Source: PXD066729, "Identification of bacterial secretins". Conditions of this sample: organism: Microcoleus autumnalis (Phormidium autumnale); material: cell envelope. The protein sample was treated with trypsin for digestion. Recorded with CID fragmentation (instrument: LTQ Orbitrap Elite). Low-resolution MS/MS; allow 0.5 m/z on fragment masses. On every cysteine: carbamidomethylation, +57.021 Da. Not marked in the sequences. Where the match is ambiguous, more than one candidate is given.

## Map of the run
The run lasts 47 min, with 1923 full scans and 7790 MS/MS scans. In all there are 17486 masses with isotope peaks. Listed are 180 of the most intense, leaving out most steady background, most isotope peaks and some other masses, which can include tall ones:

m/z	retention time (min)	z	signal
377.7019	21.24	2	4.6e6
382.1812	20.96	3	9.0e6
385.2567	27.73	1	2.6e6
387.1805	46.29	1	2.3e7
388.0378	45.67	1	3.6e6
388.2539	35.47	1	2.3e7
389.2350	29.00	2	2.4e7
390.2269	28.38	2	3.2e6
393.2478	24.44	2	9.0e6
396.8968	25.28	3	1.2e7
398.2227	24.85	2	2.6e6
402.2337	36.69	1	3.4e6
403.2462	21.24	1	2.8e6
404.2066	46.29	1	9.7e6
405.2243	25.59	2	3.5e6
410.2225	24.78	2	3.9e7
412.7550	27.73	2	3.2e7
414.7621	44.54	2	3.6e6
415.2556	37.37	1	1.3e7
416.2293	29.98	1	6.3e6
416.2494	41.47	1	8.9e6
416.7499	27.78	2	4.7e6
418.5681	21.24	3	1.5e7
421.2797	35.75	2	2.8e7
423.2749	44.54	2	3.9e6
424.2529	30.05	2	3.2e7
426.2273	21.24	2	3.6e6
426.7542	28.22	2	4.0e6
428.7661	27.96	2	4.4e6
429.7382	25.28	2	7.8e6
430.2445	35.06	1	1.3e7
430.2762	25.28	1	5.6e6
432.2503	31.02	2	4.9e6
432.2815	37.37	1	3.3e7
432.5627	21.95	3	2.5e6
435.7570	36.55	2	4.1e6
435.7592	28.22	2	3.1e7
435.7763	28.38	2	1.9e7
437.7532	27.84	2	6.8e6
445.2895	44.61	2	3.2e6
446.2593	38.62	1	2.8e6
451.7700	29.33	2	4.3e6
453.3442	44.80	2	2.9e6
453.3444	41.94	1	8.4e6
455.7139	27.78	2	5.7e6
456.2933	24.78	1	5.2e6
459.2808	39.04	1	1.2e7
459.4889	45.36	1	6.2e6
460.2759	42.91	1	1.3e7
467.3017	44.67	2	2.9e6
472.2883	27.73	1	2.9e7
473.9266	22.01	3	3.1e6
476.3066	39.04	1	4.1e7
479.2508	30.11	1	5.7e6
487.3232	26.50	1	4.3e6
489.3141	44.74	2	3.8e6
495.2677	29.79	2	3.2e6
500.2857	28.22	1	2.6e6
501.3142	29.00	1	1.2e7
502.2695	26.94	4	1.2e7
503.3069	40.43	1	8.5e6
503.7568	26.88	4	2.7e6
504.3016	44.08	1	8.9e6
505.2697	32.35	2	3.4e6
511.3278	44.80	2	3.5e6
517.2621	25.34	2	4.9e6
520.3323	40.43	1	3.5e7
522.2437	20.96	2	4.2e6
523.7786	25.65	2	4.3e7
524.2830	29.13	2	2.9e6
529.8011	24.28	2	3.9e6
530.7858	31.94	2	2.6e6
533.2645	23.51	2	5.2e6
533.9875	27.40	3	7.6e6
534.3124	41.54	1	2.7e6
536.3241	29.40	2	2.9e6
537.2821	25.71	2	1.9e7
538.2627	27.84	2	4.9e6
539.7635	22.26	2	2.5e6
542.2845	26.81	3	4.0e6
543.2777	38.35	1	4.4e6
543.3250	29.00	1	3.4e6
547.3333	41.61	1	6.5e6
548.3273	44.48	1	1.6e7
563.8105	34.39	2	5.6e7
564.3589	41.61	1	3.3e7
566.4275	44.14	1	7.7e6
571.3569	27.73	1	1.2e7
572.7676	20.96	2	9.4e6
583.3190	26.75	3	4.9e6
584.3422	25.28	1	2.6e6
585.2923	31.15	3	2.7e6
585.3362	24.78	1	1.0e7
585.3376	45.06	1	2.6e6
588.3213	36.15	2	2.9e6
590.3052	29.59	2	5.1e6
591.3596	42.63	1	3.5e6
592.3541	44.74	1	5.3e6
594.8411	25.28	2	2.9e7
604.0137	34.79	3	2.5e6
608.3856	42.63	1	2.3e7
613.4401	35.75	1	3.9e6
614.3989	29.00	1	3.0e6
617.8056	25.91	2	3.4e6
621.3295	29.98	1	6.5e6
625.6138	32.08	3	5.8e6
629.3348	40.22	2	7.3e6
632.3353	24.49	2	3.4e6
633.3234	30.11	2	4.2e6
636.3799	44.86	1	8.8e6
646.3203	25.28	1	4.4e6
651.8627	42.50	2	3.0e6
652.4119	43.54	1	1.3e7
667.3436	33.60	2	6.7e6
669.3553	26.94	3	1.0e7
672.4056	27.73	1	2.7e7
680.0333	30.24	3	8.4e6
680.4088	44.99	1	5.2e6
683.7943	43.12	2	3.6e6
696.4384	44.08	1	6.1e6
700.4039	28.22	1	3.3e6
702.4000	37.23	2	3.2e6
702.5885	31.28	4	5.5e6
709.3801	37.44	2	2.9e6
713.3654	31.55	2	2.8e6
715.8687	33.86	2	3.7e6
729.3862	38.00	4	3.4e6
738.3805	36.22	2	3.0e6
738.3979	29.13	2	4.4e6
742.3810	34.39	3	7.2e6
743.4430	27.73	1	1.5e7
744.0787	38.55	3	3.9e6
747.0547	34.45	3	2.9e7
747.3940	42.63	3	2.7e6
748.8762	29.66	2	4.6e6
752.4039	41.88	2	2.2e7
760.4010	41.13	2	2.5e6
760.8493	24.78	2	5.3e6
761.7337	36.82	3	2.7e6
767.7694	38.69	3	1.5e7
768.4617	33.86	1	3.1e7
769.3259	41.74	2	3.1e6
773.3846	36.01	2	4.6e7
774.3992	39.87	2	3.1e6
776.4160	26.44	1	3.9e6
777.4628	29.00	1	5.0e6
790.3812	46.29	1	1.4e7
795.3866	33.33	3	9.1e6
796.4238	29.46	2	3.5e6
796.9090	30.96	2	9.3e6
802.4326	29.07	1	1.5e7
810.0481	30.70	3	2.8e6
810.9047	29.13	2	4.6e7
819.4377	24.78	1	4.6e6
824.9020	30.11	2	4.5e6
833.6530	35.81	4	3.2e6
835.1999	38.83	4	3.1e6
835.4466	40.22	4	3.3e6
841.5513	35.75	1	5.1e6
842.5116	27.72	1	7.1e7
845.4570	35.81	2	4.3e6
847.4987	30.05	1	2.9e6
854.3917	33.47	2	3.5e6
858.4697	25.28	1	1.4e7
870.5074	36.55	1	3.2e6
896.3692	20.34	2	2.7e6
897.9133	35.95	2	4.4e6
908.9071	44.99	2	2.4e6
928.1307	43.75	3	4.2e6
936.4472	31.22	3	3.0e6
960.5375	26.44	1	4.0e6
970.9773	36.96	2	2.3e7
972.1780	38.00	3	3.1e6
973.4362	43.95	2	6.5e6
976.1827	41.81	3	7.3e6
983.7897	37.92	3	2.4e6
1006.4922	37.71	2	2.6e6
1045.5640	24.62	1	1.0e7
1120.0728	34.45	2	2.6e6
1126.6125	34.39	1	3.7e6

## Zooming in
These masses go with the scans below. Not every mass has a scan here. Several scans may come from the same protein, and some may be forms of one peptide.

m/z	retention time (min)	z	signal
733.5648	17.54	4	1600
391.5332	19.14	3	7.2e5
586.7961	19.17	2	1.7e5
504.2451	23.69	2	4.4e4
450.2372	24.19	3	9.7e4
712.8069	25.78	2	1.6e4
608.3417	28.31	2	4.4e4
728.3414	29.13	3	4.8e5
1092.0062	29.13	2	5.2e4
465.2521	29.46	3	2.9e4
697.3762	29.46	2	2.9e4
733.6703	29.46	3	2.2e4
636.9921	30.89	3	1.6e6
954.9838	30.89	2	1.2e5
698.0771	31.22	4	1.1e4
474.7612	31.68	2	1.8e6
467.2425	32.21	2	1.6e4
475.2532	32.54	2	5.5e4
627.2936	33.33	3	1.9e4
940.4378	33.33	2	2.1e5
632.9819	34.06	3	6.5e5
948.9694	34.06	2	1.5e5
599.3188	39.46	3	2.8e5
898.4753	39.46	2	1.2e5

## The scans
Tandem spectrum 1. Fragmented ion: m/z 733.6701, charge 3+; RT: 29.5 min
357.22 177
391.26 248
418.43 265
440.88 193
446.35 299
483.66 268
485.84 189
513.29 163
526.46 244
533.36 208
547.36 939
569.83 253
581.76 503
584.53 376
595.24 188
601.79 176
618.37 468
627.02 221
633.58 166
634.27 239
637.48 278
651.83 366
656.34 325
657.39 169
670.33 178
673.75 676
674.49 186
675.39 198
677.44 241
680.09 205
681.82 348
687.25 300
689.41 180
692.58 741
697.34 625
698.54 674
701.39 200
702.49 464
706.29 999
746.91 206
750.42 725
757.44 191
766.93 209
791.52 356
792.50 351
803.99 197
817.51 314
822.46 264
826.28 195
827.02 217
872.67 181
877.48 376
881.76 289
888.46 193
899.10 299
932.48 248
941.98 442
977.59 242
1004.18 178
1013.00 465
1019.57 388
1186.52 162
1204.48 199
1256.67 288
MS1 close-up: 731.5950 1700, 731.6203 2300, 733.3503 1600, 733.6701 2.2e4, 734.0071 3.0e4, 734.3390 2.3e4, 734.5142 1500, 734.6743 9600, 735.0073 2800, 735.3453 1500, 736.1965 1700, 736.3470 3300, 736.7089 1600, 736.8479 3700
Assignment: M(+31.99)RDTDVPVSFSDAQATEAAR [moderate, 80%] or something else [very low, 20%]
Source protein: Tim44-like domain-containing protein (MXAN_3756, Q1D5Y5, Myxococcus xanthus), if the peptide is right
Labelled peaks: y5 547.36, b6 750.42, y6 618.37, b19^2 1013.00, b17^2 941.98, y10 1019.57, b16^2 877.48, b14^2 791.52, y8 817.51, y4 446.35, y9 932.48, b18^2 977.59, b5-17 or b11^2 634.27, b15^2 827.02, b19-18^2 1004.18

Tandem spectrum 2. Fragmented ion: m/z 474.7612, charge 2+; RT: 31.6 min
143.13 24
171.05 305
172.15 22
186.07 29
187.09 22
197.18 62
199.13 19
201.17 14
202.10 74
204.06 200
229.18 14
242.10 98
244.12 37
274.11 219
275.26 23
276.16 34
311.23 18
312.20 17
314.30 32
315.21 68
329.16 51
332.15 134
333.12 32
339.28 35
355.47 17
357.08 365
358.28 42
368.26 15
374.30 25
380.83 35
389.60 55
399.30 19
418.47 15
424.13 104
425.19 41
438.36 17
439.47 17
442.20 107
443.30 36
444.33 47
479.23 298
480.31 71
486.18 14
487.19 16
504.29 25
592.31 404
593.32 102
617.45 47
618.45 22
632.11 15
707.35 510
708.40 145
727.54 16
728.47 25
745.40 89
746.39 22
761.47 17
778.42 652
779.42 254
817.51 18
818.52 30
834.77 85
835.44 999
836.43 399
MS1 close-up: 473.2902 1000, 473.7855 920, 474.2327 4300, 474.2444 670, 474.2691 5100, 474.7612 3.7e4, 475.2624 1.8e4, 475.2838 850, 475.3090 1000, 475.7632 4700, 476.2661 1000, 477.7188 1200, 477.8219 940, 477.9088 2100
Assignment: IGADLFQGK [very high, 99%]
Source protein: Tim44-like domain-containing protein (MXAN_3756, Q1D5Y5, Myxococcus xanthus)
Labelled peaks: y8 835.44, y7 778.42, y6 707.35, y5 592.31, y8+i 836.43, b4 357.08, b2 171.05, y4 479.23, y7+i 779.42, y2 204.06, y6+i 708.40, y3 332.15, a5 442.20, y5+i 593.32, b3 242.10, b7 745.40, y4+i 480.31, y3-17 315.21, a4 329.16, b6 617.45, b4-18 339.28, y2-18 186.07, b7-17 728.47, a2 143.13, b6+i 618.45, b7+i 746.39

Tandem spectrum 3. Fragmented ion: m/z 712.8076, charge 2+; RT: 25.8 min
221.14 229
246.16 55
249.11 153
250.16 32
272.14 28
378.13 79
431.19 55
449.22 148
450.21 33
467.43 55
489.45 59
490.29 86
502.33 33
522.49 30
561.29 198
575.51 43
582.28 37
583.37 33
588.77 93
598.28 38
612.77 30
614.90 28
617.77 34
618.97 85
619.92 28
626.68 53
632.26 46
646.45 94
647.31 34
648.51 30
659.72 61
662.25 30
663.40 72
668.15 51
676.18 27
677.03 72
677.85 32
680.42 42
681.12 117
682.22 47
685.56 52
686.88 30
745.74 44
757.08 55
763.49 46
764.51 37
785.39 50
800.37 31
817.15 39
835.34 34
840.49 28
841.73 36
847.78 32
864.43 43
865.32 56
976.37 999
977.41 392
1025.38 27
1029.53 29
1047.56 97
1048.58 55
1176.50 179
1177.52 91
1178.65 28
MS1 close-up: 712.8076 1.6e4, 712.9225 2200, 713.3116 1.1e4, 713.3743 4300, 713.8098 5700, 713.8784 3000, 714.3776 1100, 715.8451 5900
Assignment: TFEAWNADEDAR [high, 85%] or TFEAWNDAEDAR [very low, 5%]
The peaks leave doubt about the order of one residue pair.
Source protein: a variant or close relative of Tim44-like domain-containing protein (MXAN_3756, Q1D5Y5, Myxococcus xanthus)
Labelled peaks for the leading candidate: y8 976.37, y8+i 977.41, a2 221.14, y10 1176.50, b2 249.11, b4 449.22, y9 1047.56, y10^2 588.77, y10+i 1177.52, y4 490.29, b3 378.13, b4-18 431.19, y2 246.16, y9+i 1048.58, b4+i 450.21, y11^2 662.25, y9-18 1029.53

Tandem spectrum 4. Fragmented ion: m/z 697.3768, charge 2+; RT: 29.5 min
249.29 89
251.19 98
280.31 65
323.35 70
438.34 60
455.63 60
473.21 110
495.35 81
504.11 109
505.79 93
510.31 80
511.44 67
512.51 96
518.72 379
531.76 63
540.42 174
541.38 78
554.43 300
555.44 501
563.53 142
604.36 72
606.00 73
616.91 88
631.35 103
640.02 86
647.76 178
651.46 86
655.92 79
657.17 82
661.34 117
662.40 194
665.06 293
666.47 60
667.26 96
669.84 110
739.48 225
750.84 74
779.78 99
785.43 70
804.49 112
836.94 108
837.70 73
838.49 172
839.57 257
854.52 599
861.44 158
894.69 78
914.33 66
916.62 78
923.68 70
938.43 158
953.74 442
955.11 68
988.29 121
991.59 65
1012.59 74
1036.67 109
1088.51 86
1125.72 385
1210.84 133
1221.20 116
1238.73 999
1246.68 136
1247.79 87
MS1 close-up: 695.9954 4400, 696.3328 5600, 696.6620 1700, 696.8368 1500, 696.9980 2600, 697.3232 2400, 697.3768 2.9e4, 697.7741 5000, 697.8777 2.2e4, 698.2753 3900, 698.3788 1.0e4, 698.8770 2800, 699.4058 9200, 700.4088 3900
Assignment: RPVSN(+0.98)AIDVTALH [very high, 98%]
Source protein: Lipoprotein (MXAN_6577, Q1CY24, Myxococcus xanthus)
Labelled peaks: b12 1238.73, b8 854.52, b5 555.44, b9 953.74, b11 1125.72, y8 839.57, b7 739.48, y5 540.42, b11^2 563.53, b10-18 1036.67, y2-18 251.19, y10-18^2 512.51, y5+i 541.38, y3-17 323.35

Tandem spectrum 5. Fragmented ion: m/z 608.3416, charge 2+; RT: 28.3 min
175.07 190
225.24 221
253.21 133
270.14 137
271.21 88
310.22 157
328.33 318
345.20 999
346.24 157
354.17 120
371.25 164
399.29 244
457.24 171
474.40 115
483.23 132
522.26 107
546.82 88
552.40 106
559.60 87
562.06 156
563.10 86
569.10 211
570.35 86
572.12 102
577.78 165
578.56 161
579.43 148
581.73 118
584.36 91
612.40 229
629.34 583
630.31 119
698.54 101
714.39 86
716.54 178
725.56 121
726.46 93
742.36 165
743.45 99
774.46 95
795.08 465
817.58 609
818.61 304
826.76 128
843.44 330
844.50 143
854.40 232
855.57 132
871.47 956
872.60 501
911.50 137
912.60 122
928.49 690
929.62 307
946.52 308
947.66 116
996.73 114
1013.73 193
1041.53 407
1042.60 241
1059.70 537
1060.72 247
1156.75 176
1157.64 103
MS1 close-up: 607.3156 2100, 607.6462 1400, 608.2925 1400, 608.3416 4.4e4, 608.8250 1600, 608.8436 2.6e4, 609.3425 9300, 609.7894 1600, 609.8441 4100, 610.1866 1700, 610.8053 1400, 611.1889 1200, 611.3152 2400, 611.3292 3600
Assignment: RLETELEGLR [very high, 99%]
Source protein: Tim44-like domain-containing protein (MXAN_3756, Q1D5Y5, Myxococcus xanthus)
Labelled peaks: y3 345.20, b7 871.47, b8 928.49, y7 817.58, b5 629.34, y9 1059.70, b7+i 872.60, b9 1041.53, y8 946.52, b8+i 929.62, y7+i 818.61, y9+i 1060.72, b3 399.29, b7-17 854.40, b5-17 612.40, y1 175.07, y6 716.54, y4-17 457.24, b6 742.36, a3 371.25, b8-17 911.50, b2 270.14, b2-17 253.21, b4-17 483.23, b7-17+i 855.57, b5+i 630.31, y8+i 947.66, b6+i 743.45, a6 714.39

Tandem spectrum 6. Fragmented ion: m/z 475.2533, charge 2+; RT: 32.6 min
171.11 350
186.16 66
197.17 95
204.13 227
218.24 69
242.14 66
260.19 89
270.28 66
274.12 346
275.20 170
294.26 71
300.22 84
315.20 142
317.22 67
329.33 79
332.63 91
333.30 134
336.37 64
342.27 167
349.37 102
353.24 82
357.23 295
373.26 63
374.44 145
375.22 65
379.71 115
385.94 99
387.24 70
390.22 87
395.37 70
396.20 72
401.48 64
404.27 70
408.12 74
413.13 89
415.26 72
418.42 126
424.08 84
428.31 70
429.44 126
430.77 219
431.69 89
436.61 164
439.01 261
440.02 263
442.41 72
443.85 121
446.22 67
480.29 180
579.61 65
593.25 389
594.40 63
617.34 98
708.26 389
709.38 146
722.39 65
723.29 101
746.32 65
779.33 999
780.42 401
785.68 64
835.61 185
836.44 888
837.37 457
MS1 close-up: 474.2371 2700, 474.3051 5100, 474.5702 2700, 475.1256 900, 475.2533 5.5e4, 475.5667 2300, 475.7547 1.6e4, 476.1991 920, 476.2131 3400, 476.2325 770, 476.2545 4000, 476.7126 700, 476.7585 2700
Compared with scan 2, the neutral mass is about 0.98 Da heavier. The peaks in common include that scan's b2, b3, b4, b6 and y2.
Assignment: IGADLFQ(+0.98)GK [very high, 99%]
Source protein: Tim44-like domain-containing protein (MXAN_3756, Q1D5Y5, Myxococcus xanthus)
Labelled peaks: y7 779.33, y8 836.44, y8+i 837.37, y7+i 780.42, y6 708.26, y5 593.25, b2 171.11, b4 357.23, y2 204.13, y4 480.29, y6+i 709.38, y3-18 315.20, y3 333.30, b6 617.34, y7^2 390.22, y2-18 186.16, b3 242.14, b7 746.32, y5+i 594.40

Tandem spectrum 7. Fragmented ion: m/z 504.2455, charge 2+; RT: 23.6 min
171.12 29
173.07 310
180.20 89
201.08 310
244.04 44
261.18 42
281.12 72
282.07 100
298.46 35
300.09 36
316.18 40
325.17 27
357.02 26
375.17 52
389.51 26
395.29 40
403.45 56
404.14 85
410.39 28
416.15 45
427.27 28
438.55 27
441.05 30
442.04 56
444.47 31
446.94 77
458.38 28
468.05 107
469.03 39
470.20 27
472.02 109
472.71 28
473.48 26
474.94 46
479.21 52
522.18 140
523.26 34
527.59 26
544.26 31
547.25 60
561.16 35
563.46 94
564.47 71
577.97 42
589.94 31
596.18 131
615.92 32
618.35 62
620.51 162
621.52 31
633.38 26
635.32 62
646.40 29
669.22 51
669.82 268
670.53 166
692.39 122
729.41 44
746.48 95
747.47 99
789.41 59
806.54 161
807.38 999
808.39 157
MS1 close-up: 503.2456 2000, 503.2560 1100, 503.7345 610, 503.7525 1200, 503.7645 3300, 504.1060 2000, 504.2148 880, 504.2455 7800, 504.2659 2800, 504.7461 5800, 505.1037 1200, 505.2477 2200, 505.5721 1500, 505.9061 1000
Assignment: TVDGLM(+15.99)Q(+0.98)AR [high, 95%]
Source protein: Tim44-like domain-containing protein (MXAN_3756, Q1D5Y5, Myxococcus xanthus)
Labelled peaks: y7 807.38, b2 201.08, a2 173.07, y7+i 808.39, y4 522.18, y6 692.39, y7^2 404.14, y5 635.32, y7-18 789.41, y3 375.17, b3 316.18, y4+i 523.26, b6 633.38

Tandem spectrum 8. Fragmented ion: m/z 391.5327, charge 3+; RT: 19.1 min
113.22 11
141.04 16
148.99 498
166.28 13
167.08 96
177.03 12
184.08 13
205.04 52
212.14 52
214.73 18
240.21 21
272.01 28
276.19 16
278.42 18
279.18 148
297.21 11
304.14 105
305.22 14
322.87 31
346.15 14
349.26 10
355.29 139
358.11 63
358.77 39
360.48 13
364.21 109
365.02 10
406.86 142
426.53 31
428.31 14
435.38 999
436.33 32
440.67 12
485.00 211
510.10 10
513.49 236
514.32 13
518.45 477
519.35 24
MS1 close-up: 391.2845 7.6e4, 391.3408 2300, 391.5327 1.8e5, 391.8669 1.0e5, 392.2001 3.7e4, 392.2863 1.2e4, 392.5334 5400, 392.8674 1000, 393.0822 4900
Assignment: M(+15.99)GVGPASERPR [very high, 99%]
Source protein: Tim44-like domain-containing protein (MXAN_3756, Q1D5Y5, Myxococcus xanthus)
Labelled peaks: y8^2 435.38, y10^2 513.49, y9^2 485.00, y4^2 279.18, y7^2 406.86, b8-18^2 364.21, b3 304.14, y6^2 358.11, b2 205.04, y5^2 322.87, y2 272.01

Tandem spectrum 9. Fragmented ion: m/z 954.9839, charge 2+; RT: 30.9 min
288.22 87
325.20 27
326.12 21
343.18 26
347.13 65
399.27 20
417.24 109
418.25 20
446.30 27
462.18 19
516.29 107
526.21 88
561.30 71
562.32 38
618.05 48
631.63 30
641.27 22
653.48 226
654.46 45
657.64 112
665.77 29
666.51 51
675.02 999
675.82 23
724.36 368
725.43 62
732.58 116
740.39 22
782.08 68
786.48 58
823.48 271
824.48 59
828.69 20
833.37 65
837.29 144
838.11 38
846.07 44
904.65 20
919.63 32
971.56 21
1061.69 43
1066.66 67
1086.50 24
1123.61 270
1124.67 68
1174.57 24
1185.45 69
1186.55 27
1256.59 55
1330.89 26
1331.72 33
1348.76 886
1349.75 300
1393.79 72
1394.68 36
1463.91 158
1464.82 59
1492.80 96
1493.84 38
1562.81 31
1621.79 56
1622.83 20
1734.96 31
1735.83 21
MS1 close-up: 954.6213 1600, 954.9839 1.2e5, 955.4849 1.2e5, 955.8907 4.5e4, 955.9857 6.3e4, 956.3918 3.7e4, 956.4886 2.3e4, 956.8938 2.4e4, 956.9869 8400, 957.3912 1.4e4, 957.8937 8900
Assignment: AFQVDPQGQDVAHVEIR [very high, 99%]
Source protein: Tim44-like domain-containing protein (MXAN_3756, Q1D5Y5, Myxococcus xanthus)
Labelled peaks: y12^2 675.02, y12 1348.76, y6 724.36, y12+i 1349.75, y7 823.48, y10 1123.61, y5 653.48, y13 1463.91, y15-18^2 837.29, y13^2 732.58, y3 417.24, y4 516.29, b14 1492.80, y2 288.22, b13 1393.79, b5 561.30, b11 1185.45, y14^2 782.08, y10+i 1124.67, y9 1066.66, b3 347.13, y6+i 725.43, y7+i 824.48, b7 786.48, b15 1621.79, b12 1256.59, y5+i 654.46, y15^2 846.07, b14+i 1493.84, b13+i 1394.68, y12-17 1331.72, y16^2 919.63, y14 1562.81, b16 1734.96, b4 446.30, b11+i 1186.55, b10 1086.50, b6-17 641.27, b16+i 1735.83, b9 971.56, y3-18 399.27, b15+i 1622.83

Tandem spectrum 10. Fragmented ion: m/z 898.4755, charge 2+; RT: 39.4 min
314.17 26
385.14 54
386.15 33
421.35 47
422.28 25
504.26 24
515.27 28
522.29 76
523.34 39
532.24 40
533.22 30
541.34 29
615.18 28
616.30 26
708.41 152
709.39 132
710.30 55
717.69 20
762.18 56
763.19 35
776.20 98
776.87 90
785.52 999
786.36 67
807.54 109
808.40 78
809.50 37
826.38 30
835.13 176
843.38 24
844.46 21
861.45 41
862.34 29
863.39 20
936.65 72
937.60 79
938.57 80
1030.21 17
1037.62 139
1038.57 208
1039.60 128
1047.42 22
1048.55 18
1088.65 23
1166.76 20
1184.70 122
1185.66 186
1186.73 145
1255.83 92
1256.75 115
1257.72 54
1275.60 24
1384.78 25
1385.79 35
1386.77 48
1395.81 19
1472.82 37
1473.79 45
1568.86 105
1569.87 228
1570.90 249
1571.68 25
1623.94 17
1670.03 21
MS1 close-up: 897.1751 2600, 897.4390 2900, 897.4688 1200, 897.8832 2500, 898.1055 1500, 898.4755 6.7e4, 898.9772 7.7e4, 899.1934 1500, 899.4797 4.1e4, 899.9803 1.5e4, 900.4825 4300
Assignment: KVPSEAFTEVWTFVR [very high, 99%]
Source protein: Tim44-like domain-containing protein (MXAN_3756, Q1D5Y5, Myxococcus xanthus)
Labelled peaks: y5 708.41, y8 1037.62, y9 1184.70, b11-18 1256.75, y6 807.54, y13 1568.86, y13-18^2 776.20, y10 1255.83, y4 522.29, y7 936.65, y3 421.35, b5 541.34, y11 1384.78, b10 1088.65, y9-18 1166.76

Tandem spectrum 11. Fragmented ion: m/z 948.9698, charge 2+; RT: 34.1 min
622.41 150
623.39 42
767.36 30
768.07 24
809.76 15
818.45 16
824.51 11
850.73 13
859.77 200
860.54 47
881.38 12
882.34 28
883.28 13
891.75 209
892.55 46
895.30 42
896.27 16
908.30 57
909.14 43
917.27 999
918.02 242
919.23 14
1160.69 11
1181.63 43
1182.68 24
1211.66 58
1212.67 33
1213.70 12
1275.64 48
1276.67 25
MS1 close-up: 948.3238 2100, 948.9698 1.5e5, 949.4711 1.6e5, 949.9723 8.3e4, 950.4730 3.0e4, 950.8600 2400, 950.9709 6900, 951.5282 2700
Assignment: DM(+15.99)TPVRPFLSDATFQR [high, 90%]
Source protein: Tim44-like domain-containing protein (MXAN_3756, Q1D5Y5, Myxococcus xanthus)
Labelled peaks: y15^2 891.75, y5 622.41, b11 1275.64, y10 1181.63, y5+i 623.39, y13^2 767.36, b11+i 1276.67, y10+i 1182.68, b10 1160.69, y7 824.51

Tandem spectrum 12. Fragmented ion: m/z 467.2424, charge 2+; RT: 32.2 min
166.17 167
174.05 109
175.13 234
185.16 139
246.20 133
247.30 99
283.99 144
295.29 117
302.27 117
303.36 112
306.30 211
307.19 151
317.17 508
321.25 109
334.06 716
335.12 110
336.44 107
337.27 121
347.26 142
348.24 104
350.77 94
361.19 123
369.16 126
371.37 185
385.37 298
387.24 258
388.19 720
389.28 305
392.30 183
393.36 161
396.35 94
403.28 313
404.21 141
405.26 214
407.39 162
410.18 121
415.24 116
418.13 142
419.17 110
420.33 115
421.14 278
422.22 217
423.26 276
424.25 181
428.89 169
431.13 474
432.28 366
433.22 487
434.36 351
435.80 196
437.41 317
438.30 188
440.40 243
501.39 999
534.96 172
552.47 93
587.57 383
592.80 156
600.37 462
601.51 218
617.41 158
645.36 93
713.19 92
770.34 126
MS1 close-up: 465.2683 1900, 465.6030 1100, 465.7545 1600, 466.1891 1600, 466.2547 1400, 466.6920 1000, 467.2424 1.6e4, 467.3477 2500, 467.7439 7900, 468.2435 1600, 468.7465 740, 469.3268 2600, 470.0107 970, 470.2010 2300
Assignment: DW(+31.99)VLAAAR [high, 90%]
Source protein: Tim44-like domain-containing protein (MXAN_3756, Q1D5Y5, Myxococcus xanthus)
Labelled peaks: y5 501.39, y4 388.19, b2 334.06, y3 317.17, b3 433.22, y6 600.37, y1 175.13, y6+i 601.51, a3 405.26, y2 246.20, b3-18 415.24

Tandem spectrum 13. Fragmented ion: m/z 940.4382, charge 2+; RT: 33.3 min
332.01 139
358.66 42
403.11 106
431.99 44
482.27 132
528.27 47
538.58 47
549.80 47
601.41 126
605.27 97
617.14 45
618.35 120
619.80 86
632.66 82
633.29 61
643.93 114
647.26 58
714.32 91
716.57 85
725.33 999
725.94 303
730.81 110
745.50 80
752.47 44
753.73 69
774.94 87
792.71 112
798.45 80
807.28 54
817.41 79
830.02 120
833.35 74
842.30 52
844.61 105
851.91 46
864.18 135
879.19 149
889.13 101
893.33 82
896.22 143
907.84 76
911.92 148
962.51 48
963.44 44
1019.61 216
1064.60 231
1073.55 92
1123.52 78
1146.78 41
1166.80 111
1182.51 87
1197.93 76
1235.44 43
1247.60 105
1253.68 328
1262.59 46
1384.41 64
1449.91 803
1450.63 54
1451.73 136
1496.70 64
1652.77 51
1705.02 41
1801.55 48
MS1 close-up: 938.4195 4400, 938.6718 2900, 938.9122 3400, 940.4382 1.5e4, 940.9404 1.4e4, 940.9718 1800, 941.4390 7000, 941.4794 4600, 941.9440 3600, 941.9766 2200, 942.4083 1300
Assignment: DTDVPVSFSDAQATEAAR [high, 90%]
Source protein: Tim44-like domain-containing protein (MXAN_3756, Q1D5Y5, Myxococcus xanthus)
Labelled peaks: y14^2 725.33, y14 1449.91, y12 1253.68, y10 1019.61, b3 332.01, y6-17 601.41, y6 618.35, y11 1166.80, a4 403.11, b7 714.32, y15^2 774.94, y14-18^2 716.57, y8 817.41, a8 833.35, b5 528.27, b12 1262.59

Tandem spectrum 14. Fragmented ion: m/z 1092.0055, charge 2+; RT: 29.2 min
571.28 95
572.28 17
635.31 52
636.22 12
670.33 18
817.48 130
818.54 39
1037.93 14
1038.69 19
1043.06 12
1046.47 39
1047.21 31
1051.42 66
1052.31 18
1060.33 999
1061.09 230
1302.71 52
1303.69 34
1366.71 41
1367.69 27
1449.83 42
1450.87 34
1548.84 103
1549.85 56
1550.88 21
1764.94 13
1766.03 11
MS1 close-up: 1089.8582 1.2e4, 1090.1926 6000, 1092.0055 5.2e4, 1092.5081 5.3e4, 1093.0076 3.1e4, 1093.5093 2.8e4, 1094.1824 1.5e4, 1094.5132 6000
Compared with scan 13, the neutral mass is about 303.13 Da heavier. Shared peaks include that scan's y8 and y14. Shifted by that mass: scan 13's b3 to 635.31 (b5 here).
Assignment: M(+15.99)RDTDVPVSFSDAQATEAAR [high, 90%]
Source protein: Tim44-like domain-containing protein (MXAN_3756, Q1D5Y5, Myxococcus xanthus)
Labelled peaks: y8 817.48, y15 1548.84, y15+i 1549.85, b5 635.31, y14 1449.83, b12 1366.71, y8+i 818.54, y14+i 1450.87, b12+i 1367.69, y17 1764.94, b5+i 636.22, y17+i 1766.03

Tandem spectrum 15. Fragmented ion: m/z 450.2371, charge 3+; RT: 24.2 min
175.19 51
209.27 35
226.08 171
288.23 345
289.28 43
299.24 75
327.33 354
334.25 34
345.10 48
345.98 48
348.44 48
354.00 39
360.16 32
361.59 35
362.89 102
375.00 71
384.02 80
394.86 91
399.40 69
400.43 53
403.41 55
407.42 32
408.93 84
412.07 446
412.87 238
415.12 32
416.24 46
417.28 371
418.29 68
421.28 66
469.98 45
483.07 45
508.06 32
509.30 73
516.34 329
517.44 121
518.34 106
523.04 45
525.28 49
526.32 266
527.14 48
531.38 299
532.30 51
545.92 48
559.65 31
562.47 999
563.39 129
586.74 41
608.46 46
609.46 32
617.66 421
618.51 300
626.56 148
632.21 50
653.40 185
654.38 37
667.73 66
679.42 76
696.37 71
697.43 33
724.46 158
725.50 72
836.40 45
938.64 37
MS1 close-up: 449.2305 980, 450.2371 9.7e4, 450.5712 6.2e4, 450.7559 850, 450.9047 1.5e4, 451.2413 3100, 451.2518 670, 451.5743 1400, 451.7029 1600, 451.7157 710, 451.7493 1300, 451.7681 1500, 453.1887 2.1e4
Against scan 9, this peptide measures about 560.26 Da lighter. Shared peaks include scan 9's y2, y3, y4, y5 and y6. Shifted by that mass: scan 9's b7 to 226.08 (b2 here), b10 to 526.32 (b5 here), b12 to 696.37 (b7 here).
Assignment: PQGQDVAHVEIR [very high, 99%]
Source protein: Tim44-like domain-containing protein (MXAN_3756, Q1D5Y5, Myxococcus xanthus)
Labelled peaks: y10^2 562.47, y7^2 412.07, y3 417.28, y5^2 327.33, y2 288.23, y4 516.34, b10^2 531.38, b5 526.32, y5 653.40, b2 226.08, y6 724.46, y11^2 626.56, y4+i 517.44, y6^2 362.89, y6+i 725.50, b7 696.37, y3+i 418.29, y1 175.19, b5+i 527.14, y5+i 654.38, y8 938.64, b7+i 697.43

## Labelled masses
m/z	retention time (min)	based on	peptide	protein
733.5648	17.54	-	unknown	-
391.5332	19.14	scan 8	M(+15.99)GVGPASERPR	Tim44-like domain-containing protein (Q1D5Y5)
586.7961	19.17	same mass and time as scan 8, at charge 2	M(+15.99)GVGPASERPR	Tim44-like domain-containing protein (Q1D5Y5)
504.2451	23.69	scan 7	TVDGLM(+15.99)Q(+0.98)AR	Tim44-like domain-containing protein (Q1D5Y5)
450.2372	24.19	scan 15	PQGQDVAHVEIR	Tim44-like domain-containing protein (Q1D5Y5)
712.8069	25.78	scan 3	TFEAWNADEDAR	a variant or close relative of Tim44-like domain-containing protein (Q1D5Y5)
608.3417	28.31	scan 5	RLETELEGLR	Tim44-like domain-containing protein (Q1D5Y5)
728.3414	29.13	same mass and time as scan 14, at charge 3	M(+15.99)RDTDVPVSFSDAQATEAAR	Tim44-like domain-containing protein (Q1D5Y5)
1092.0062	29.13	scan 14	M(+15.99)RDTDVPVSFSDAQATEAAR	Tim44-like domain-containing protein (Q1D5Y5)
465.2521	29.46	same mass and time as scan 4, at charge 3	RPVSN(+0.98)AIDVTALH	Lipoprotein (Q1CY24)
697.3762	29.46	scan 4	RPVSN(+0.98)AIDVTALH	Lipoprotein (Q1CY24)
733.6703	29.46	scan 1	M(+31.99)RDTDVPVSFSDAQATEAAR (uncertain)	Tim44-like domain-containing protein (Q1D5Y5), if the peptide is right
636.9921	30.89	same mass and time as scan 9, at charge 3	AFQVDPQGQDVAHVEIR	Tim44-like domain-containing protein (Q1D5Y5)
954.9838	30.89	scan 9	AFQVDPQGQDVAHVEIR	Tim44-like domain-containing protein (Q1D5Y5)
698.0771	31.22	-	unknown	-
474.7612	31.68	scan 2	IGADLFQGK	Tim44-like domain-containing protein (Q1D5Y5)
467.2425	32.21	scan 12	DW(+31.99)VLAAAR	Tim44-like domain-containing protein (Q1D5Y5)
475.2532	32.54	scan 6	IGADLFQ(+0.98)GK	Tim44-like domain-containing protein (Q1D5Y5)
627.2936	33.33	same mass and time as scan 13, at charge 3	DTDVPVSFSDAQATEAAR	Tim44-like domain-containing protein (Q1D5Y5)
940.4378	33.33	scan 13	DTDVPVSFSDAQATEAAR	Tim44-like domain-containing protein (Q1D5Y5)
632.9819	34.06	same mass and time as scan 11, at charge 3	DM(+15.99)TPVRPFLSDATFQR	Tim44-like domain-containing protein (Q1D5Y5)
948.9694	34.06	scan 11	DM(+15.99)TPVRPFLSDATFQR	Tim44-like domain-containing protein (Q1D5Y5)
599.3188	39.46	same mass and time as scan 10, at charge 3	KVPSEAFTEVWTFVR	Tim44-like domain-containing protein (Q1D5Y5)
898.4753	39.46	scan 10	KVPSEAFTEVWTFVR	Tim44-like domain-containing protein (Q1D5Y5)

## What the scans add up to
- Scans 2, 3, 5, 6, 7, 8, 9, 10, 11, 12, 13, 14 and 15: 12 peptides of Tim44-like domain-containing protein (MXAN_3756, Q1D5Y5, Myxococcus xanthus) or of its close relatives. Scan 1 may belong here too.